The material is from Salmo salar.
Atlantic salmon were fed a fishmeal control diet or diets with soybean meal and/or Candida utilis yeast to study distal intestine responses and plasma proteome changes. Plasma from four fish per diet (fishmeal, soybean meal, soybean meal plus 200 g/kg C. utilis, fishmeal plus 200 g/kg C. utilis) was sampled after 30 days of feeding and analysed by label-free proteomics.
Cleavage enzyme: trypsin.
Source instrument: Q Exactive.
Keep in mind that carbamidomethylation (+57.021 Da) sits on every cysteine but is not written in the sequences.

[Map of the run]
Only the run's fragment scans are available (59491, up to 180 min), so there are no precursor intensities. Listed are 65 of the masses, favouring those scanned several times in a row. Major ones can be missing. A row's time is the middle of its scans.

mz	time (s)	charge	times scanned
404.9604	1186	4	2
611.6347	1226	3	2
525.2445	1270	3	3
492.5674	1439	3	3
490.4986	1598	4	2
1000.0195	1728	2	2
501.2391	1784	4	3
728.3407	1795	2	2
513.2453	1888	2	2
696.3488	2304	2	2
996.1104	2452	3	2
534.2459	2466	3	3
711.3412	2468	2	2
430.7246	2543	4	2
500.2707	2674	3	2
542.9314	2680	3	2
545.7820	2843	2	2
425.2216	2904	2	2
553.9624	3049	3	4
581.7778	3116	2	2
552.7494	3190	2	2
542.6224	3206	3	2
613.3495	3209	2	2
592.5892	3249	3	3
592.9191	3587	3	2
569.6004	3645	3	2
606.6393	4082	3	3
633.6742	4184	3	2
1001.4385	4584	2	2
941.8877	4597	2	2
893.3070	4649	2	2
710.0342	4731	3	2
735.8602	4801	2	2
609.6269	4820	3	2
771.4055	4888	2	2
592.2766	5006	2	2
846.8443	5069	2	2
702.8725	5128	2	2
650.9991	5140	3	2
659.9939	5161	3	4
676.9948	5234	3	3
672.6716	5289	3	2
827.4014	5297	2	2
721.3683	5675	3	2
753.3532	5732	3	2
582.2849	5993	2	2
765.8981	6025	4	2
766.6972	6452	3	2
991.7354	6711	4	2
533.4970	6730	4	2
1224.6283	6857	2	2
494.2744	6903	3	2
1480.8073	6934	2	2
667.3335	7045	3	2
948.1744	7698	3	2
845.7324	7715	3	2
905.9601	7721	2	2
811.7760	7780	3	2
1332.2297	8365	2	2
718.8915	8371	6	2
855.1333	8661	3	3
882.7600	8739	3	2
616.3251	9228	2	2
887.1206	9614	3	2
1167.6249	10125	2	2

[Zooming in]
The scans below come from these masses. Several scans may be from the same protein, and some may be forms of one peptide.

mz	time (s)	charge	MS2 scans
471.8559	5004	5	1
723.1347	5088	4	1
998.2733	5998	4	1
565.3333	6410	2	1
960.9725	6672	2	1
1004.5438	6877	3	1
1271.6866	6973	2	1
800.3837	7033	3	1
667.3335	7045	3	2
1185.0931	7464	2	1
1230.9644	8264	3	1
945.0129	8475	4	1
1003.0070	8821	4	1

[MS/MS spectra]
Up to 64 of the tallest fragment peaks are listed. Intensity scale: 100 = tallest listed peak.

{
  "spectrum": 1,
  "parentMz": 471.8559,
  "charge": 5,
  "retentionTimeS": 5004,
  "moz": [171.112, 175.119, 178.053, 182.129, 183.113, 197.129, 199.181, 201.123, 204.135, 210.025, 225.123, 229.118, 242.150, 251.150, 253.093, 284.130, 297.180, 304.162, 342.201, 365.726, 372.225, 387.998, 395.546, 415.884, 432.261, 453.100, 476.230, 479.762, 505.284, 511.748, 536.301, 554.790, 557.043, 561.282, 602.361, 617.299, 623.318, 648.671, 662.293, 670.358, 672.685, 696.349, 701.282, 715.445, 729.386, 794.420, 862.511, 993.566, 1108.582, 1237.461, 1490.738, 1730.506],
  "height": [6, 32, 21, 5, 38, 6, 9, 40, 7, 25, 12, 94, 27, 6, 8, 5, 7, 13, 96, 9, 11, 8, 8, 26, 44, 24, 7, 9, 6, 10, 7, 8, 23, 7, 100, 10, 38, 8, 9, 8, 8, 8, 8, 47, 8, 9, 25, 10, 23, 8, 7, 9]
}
Annotation: 175.119 [y1 +R], 304.162 [y2 +E], 432.261 [y3 +K], 602.361 [y5 +GL], 715.445 [y6 +L], 862.511 [y7 +F], 1108.582 [y9 +DM], 554.790 [y9++], 623.318 [y10++ +H], 415.884 [y10+++], 648.671 [y16+++], 242.150 [b2 +LQ], 225.123 [b2-NH3], 171.112 [internal VA], 201.123 [internal EV-CO], 229.118 [internal EV], 251.150 [internal LH], 253.093 [internal HD], 342.201 [internal EVL]
Best match: LQVADNKEVLHDMFLGLKER (99%)
From: Apolipoprotein B-100 isoform X1 (apobb.1, A0A1S3M8X5)

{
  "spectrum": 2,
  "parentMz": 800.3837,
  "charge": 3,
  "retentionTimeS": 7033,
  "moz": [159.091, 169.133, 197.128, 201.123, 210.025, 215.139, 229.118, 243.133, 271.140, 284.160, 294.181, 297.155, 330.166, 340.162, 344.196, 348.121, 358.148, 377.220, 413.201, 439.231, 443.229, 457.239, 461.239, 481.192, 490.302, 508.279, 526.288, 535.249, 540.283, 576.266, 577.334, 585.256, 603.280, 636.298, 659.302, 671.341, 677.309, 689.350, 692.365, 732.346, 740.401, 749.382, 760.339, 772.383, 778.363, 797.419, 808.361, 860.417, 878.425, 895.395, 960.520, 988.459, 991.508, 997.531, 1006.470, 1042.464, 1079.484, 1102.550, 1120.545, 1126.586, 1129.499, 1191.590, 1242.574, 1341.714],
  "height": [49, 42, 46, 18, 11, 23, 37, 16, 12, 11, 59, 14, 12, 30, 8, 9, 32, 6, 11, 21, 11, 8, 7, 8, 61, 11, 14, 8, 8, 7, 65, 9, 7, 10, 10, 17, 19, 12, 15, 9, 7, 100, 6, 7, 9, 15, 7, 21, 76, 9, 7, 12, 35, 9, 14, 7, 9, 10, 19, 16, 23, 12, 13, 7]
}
Annotation: 294.181 [y2 +FK], 197.128 [y3++ +V], 490.302 [y4 +P], 577.334 [y5 +S], 692.365 [y6 +D], 749.382 [y7 +G], 878.425 [y8 +E], 991.508 [y9 +L], 1120.545 [y10 +E], 1191.590 [y11 +A], 229.118 [b2 +ID], 330.166 [b3 +T], 526.288 [b5 +PV], 689.350 [b6 +Y], 1006.470 [b9 +TTD], 860.417 [y8-H2O], 1102.550 [y10-H2O], 508.279 [b5-H2O], 671.341 [b6-H2O], 772.383 [b7-H2O], 988.459 [b9-H2O], 201.123 [a2], 215.139 [internal EL-CO], 243.133 [internal EL], 284.160 [internal SPV], 344.196 [internal PVF], 348.121 [internal TDM], 413.201 [internal DTPV], 461.239 [internal TPVY], 481.192 [internal YTTD], 677.309 [internal PVYTTD]
Best match: IDTPVYTTDMAAELEGDSPVFK (99%)
From: Apolipoprotein B-100 isoform X1 (apobb.1, A0A1S3M8X5)
Apparently also in the isolation window: NGWISFCVTWDSK (2+), giving 358.148 [b3], 535.249 [y4], 636.298 [y5], 895.395 [y7], 1042.464 [y8], 1129.499 [y9], 1242.574 [y10]

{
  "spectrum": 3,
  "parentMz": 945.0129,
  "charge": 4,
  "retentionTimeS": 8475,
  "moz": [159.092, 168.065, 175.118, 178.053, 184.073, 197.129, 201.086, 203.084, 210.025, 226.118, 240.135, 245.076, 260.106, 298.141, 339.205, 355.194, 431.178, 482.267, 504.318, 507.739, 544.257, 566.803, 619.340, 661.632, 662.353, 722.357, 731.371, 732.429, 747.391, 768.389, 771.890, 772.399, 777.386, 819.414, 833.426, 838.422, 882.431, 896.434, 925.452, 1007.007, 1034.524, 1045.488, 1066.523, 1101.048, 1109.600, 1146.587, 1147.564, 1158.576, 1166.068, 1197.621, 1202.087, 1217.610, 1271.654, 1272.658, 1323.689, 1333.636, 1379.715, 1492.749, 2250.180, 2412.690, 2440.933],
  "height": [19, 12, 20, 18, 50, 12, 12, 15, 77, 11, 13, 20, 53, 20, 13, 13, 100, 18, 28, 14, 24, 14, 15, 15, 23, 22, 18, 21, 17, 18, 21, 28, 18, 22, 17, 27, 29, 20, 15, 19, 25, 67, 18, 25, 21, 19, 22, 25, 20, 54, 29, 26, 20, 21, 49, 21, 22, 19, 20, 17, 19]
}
Annotation: nothing assigned
Best match: no peptide assigned

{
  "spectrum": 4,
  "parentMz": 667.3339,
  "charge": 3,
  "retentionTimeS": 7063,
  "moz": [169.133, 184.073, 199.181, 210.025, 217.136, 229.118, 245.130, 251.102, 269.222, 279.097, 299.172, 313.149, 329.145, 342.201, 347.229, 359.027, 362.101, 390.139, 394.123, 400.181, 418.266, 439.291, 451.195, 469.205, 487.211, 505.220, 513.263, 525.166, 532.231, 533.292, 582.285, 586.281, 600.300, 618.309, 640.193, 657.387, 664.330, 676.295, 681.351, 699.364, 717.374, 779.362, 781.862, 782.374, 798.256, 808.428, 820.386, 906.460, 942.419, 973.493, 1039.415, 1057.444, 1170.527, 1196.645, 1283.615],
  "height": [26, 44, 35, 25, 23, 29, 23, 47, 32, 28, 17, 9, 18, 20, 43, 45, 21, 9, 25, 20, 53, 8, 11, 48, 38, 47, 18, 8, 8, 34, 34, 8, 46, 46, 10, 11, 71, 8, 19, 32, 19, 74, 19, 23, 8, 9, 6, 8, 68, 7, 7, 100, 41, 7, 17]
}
Annotation: 347.229 [y3 +SIK], 418.266 [y4 +A], 533.292 [y5 +D], 664.330 [y6 +M], 779.362 [y7 +D], 942.419 [y8 +Y], 1057.444 [y9 +D], 1170.527 [y10 +L], 1283.615 [y11 +L], 505.220 [b6], 618.309 [b7 +I], 717.374 [b8 +V], 329.145 [b4-H2O], 487.211 [b6-H2O], 600.300 [b7-H2O], 699.364 [b8-H2O], 229.118 [internal LD], 251.102 [internal DY-CO], 279.097 [internal DY], 342.201 [internal LLD], 362.101 [internal DMD], 394.123 [internal DYD], 525.166 [internal DYDM]
Best match: SSATSAIVLLDYDMDASIK (99%)
From: Apolipoprotein B-100 isoform X1 (apobb.1, A0A1S3M8X5)

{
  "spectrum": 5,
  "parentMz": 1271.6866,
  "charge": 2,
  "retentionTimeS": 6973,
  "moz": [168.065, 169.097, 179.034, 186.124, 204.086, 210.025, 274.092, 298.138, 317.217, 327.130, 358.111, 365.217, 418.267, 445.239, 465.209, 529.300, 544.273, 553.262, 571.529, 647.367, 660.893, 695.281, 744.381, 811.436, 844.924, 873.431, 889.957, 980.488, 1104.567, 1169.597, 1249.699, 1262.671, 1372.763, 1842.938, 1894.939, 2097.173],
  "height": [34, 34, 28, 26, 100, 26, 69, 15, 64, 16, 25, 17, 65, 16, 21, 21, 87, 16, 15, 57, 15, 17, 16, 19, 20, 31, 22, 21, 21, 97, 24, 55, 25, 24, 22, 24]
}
Annotation: nothing assigned
Best match: not identified

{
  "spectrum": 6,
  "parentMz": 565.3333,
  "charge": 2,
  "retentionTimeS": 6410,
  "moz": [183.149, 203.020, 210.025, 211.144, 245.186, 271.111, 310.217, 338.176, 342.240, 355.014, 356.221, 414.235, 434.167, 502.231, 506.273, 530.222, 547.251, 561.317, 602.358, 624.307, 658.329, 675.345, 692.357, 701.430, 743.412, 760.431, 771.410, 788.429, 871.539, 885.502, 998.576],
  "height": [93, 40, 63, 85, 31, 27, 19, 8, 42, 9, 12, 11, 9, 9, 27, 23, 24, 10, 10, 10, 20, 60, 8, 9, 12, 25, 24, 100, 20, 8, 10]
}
Annotation: 245.186 [y2 +LI], 342.240 [y3 +P], 414.235 [b4], 675.345 [b6 +FN], 338.176 [b6++], 788.429 [b7 +L], 998.576 [b9 +PL], 771.410 [b7-NH3], 760.431 [a7], 434.167 [internal GDFN]
Best match: LKGDFNLPLI (99%)
From: Apolipoprotein B-100 isoform X1 (apobb.1, A0A1S3M8X5)

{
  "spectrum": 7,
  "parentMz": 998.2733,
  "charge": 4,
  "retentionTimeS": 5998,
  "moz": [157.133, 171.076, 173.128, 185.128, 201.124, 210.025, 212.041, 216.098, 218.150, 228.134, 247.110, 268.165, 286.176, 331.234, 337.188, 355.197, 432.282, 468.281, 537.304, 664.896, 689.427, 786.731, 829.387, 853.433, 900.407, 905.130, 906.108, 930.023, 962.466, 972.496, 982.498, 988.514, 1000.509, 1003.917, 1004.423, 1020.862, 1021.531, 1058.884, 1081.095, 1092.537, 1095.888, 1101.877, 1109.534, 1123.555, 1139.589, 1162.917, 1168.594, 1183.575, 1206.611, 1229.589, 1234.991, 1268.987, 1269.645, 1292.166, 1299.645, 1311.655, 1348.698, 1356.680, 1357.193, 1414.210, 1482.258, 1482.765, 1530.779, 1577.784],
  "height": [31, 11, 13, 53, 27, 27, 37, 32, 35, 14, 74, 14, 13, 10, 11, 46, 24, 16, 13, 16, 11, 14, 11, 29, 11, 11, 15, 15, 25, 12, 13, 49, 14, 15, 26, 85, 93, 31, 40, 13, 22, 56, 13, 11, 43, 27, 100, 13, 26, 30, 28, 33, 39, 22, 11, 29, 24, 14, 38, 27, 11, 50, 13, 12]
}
Annotation: 218.150 [y2 +AK], 331.234 [y3 +I], 432.282 [y4 +T], 689.427 [y7 +SVA], 664.896 [y13++], 930.023 [y18++], 1357.193 [y26++], 905.130 [y26+++], 1482.258 [y28++ +HI], 988.514 [y28+++], 1530.779 [y29++ +P], 1020.862 [y29+++], 1058.884 [y30+++ +N], 1101.877 [y31+++ +E], 1139.589 [y32+++ +L], 1168.594 [y33+++ +S], 1268.987 [y36+++ +TSL], 185.128 [b2 +LA], 286.176 [b3 +T], 1577.784 [b15], 1109.534 [b21++], 1162.917 [b33+++], 201.124 [y2-NH3], 1348.698 [y26-NH3++], 268.165 [b3-H2O], 355.197 [b4-H2O], 468.281 [b5-H2O], 157.133 [a2], 216.098 [internal NT], 228.134 [internal LN], 1482.765 [y28++ 13C]
Best match: LATSLSLENPHIEGN(deam)HDSTISLNTDRLEAAVSVATIAK selected as M+1 (35%) or LATSLSLENPHIEGNHDSTISLNTDRLEAAVSVATIAK selected as M+2 (35%) or LATSLSLEN(deam)PHIEGNHDSTISLNTDRLEAAVSVATIAK selected as M+1 (15%)
Deamidation and a 13C precursor both add about 1 Da.
From: Apolipoprotein B-100 isoform X1 (apobb.1, A0A1S3M8X5)

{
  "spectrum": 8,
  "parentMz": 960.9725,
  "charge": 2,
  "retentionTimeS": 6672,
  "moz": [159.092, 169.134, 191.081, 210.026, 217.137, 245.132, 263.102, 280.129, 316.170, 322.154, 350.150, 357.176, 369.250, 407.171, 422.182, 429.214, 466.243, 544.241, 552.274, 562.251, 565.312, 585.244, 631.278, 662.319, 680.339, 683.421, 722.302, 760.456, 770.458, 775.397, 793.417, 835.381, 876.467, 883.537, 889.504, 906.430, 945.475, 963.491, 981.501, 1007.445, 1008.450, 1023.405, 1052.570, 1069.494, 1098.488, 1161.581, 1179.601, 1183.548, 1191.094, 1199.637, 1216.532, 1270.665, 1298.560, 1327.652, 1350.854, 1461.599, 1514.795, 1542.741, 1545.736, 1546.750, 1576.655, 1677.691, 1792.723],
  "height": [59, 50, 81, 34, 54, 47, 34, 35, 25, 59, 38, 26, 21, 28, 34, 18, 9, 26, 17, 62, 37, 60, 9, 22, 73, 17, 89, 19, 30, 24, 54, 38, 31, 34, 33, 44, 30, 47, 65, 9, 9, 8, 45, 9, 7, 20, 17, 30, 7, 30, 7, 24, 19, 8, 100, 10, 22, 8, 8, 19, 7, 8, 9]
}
Annotation: 280.129 [y2 +NF], 466.243 [b4], 565.312 [b5 +V], 680.339 [b6 +D], 793.417 [b7 +I], 981.501 [b9 +TS], 1179.601 [b11 +PT], 1542.741 [b14 +FTD], 263.102 [y2-NH3], 662.319 [b6-H2O], 775.397 [b7-H2O], 876.467 [b8-H2O], 963.491 [b9-H2O], 1161.581 [b11-H2O], 562.251 [internal PTFTD]
Best match: HTLNVDITSPTFTDVNF (99%)
From: Apolipoprotein B-100 isoform X1 (apobb.1, A0A1S3M8X5)

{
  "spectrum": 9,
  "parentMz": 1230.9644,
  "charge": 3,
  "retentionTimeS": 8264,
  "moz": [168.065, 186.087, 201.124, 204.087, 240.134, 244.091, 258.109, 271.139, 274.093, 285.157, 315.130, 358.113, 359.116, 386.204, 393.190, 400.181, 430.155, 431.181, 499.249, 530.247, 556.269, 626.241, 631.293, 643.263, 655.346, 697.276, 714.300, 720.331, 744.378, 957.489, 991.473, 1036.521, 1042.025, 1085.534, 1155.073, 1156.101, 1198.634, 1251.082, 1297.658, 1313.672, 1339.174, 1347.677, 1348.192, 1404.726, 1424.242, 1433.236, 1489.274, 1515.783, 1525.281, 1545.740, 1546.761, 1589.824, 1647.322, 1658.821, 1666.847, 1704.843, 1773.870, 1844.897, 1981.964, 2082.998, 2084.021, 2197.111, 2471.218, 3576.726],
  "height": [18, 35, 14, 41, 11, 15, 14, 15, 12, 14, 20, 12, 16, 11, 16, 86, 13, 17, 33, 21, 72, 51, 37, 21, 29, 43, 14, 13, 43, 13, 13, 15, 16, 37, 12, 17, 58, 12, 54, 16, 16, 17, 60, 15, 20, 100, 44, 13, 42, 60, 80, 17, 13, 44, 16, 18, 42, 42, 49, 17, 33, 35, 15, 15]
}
Annotation: 393.190 [y3 +SMR], 530.247 [y4 +H], 631.293 [y5 +T], 744.378 [y6 +I], 957.489 [y8 +NV], 1085.534 [y9 +Q], 1198.634 [y10 +I], 1313.672 [y11 +D], 1545.740 [y13 +TM], 1658.821 [y14 +L], 1773.870 [y15 +D], 1844.897 [y16 +A], 1981.964 [y17 +H], 991.473 [y17++], 2082.998 [y18 +T], 1042.025 [y18++], 1155.073 [y20++ +IL], 1347.677 [y24++], 1489.274 [y27++ +LGL], 186.087 [b2 +AN], 285.157 [b3 +V], 400.181 [b4 +D], 643.263 [b6 +NE], 714.300 [b7 +A], 1339.174 [y24-NH3++], 1424.242 [y26-NH3++], 1515.783 [y28-H2O++], 626.241 [b6-NH3], 697.276 [b7-NH3], 244.091 [internal NE], 315.130 [internal NEA], 359.116 [internal DNE], 386.204 [internal LTGN], 430.155 [internal DNEA]
Best match: ANVDNEALGLTGNIILTHADLTMDIQNVITHSMR (90%)
From: Apolipoprotein B-100 isoform X1 (apobb.1, A0A1S3M8X5)

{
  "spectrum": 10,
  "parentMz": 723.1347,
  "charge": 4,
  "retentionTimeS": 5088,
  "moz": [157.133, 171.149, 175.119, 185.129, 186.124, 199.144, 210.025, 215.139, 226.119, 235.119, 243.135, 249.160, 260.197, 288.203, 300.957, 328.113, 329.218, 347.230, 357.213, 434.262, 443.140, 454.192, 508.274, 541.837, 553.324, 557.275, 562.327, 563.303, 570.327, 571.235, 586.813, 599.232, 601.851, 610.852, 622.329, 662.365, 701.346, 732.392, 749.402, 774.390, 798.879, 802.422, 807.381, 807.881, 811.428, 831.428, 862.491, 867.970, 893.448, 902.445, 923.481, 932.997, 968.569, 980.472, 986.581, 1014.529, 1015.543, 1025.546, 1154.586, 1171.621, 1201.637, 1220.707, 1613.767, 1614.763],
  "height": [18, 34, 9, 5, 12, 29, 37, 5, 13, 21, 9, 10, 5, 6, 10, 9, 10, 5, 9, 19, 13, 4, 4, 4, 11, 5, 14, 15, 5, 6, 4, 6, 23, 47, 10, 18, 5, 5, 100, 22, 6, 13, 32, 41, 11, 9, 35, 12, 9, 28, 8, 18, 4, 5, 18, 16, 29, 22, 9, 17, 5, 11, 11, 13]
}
Annotation: 260.197 [y2 +IK], 347.230 [y3 +S], 434.262 [y4 +S], 563.303 [y5 +E], 662.365 [y6 +V], 749.402 [y7 +S], 862.491 [y8 +I], 1025.546 [y9 +Y], 1154.586 [y10 +E], 185.129 [b2 +AI], 570.327 [b6], 893.448 [b9 +ADH], 980.472 [b10 +S], 732.392 [b14++], 811.428 [b16++ +GT], 867.970 [b17++ +L], 329.218 [y3-H2O], 802.422 [b16-H2O++], 923.481 [b18-H2O++], 157.133 [a2]
Best match: AIGKAEADHSLKLEGTLEYISVESSIK selected as M+1 (99%)
From: Apolipoprotein B-100 isoform X1 (apobb.1, A0A1S3M8X5)

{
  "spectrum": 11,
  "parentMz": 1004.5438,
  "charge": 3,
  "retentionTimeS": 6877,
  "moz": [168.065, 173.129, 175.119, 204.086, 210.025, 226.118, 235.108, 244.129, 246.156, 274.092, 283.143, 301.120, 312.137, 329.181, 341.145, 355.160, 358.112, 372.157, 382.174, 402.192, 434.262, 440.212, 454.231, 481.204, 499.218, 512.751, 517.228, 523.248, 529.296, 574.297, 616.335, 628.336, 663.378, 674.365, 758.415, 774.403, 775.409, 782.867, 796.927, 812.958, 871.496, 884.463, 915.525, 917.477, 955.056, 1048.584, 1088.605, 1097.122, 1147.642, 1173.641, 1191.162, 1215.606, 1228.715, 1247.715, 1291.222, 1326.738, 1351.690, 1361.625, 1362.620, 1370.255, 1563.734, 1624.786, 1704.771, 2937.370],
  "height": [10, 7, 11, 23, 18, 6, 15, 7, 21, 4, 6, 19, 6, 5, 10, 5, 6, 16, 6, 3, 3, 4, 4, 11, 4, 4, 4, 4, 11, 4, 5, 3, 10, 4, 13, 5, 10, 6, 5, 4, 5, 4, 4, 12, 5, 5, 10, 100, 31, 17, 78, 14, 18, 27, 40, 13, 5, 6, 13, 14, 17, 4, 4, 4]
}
Annotation: 175.119 [y1 +R], 246.156 [y2 +A], 758.415 [y7], 871.496 [y8 +I], 663.378 [y12++], 812.958 [y15++ +GLE], 1048.584 [y20++], 1097.122 [y21++ +P], 1147.642 [y22++ +T], 1191.162 [y23++ +S], 1247.715 [y24++ +I], 1291.222 [y25++ +S], 1326.738 [y26++ +A], 1370.255 [y27++ +S], 517.228 [b6], 1088.605 [y21-NH3++], 341.145 [b4-H2O], 499.218 [b6-H2O], 244.129 [a3], 329.181 [internal SQL]
Best match: DGVSASISTPSTGLLGLELQGRIPSQLSAR selected as M+1 (90%)
From: Apolipoprotein B-100 isoform X1 (apobb.1, A0A1S3M8X5)

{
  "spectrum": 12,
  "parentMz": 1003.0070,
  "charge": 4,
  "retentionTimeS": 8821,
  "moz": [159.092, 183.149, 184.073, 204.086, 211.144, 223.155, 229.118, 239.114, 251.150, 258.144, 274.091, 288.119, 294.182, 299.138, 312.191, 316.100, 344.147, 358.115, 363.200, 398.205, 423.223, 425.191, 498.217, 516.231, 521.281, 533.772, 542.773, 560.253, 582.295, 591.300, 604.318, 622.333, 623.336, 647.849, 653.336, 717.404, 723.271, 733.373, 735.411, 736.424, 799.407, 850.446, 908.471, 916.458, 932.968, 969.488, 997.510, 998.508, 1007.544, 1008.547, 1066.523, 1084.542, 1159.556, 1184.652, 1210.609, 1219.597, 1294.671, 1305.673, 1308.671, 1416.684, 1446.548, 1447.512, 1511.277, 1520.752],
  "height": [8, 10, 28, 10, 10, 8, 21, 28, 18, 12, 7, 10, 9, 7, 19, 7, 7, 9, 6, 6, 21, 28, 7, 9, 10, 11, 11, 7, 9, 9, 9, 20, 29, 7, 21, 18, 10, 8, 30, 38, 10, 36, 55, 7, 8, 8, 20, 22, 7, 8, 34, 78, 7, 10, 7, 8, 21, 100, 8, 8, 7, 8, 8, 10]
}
Annotation: 423.223 [y3 +FEK], 623.336 [y5 +SL], 736.424 [y6 +I], 908.471 [y8 +GD], 1007.544 [y9 +V], 1305.673 [y12 +PSN], 653.336 [y12++], 1520.752 [y14 +SQ], 251.150 [b2 +HI], 521.281 [b5 +AQA], 622.333 [b6 +T], 735.411 [b7 +I], 850.446 [b8 +D], 997.510 [b9 +F], 1084.542 [b10 +S], 542.773 [b10++], 591.300 [b11++ +P], 1294.671 [b12 +L], 647.849 [b12++], 258.144 [y2-H2O], 1416.684 [y13-NH3], 604.318 [b6-H2O], 717.404 [b7-H2O], 1066.523 [b10-H2O], 533.772 [b10-H2O++], 582.295 [b11-H2O++], 733.373 [b14-NH3++], 932.968 [b18-H2O++], 223.155 [a2], 183.149 [internal PL-CO], 211.144 [internal PL], 229.118 [internal ID], 288.119 [internal TAD], 294.182 [internal PLT-H2O], 312.191 [internal PLT], 344.147 [internal DVE], 398.205 [internal PSNV], 998.508 [b9 13C], 1008.547 [y9 13C]
Best match: HIAQATIDFSPLTSLTADVEIDM(ox)SQPSNVGDISLFEK selected as M+3 (90%)
From: Apolipoprotein B-100 isoform X1 (apobb.1, A0A1S3M8X5)

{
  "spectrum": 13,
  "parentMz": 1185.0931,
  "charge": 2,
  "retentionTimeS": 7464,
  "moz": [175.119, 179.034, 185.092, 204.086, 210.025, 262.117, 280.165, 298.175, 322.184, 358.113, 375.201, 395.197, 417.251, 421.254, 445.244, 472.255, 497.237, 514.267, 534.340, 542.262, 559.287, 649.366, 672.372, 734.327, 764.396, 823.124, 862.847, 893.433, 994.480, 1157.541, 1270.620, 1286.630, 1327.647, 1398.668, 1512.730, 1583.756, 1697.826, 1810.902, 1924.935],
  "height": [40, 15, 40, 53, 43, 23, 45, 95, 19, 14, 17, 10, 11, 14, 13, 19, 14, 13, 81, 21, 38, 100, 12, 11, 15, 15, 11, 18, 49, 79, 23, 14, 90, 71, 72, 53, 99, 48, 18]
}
Annotation: 175.119 [y1 +R], 322.184 [y2 +F], 421.254 [y3 +V], 534.340 [y4 +L], 649.366 [y5 +D], 764.396 [y6 +D], 893.433 [y7 +E], 994.480 [y8 +T], 1157.541 [y9 +Y], 1270.620 [y10 +L], 1327.647 [y11 +G], 1398.668 [y12 +A], 1512.730 [y13 +N], 1583.756 [y14 +A], 1697.826 [y15 +N], 1810.902 [y16 +L], 1924.935 [y17 +N], 185.092 [b2 +SP], 298.175 [b3 +I], 445.244 [b4 +F], 559.287 [b5 +N], 672.372 [b6 +L], 280.165 [b3-H2O], 542.262 [b5-NH3], 417.251 [a4], 262.117 [internal FN], 375.201 [internal IFN], 472.255 [internal PIFN]
Best match: SPIFNLNANAGLYTEDDLVFR (99%)
From: Apolipoprotein B-100 isoform X1 (apobb.1, A0A1S3M8X5)

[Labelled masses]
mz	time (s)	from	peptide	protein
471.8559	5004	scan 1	LQVADNKEVLHDMFLGLKER	apobb.1
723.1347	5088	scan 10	AIGKAEADHSLKLEGTLEYISVESSIK selected as M+1	apobb.1
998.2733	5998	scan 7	LATSLSLENPHIEGN(deam)HDSTISLNTDRLEAAVSVATIAK selected as M+1 (uncertain)	apobb.1
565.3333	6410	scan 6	LKGDFNLPLI	apobb.1
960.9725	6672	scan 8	HTLNVDITSPTFTDVNF	apobb.1
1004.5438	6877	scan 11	DGVSASISTPSTGLLGLELQGRIPSQLSAR selected as M+1	apobb.1
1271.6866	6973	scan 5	unknown	-
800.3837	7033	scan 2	IDTPVYTTDMAAELEGDSPVFK	apobb.1
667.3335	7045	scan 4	SSATSAIVLLDYDMDASIK	apobb.1
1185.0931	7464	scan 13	SPIFNLNANAGLYTEDDLVFR	apobb.1
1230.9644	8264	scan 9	ANVDNEALGLTGNIILTHADLTMDIQNVITHSMR	apobb.1
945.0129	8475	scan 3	unknown	-
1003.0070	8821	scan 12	HIAQATIDFSPLTSLTADVEIDM(ox)SQPSNVGDISLFEK selected as M+3	apobb.1

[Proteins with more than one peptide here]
- Scans 1, 2, 4, 6, 7, 8, 9, 10, 11, 12 and 13: 11 peptides of Apolipoprotein B-100 isoform X1 (apobb.1, A0A1S3M8X5). These scans cover residues 3034-3054, 3084-3121, 3151-3160, 3162-3188, 3278-3314, 3332-3353, 3358-3410, 3422-3438, 3445-3474 and 3504-3523 of its 3630 residues.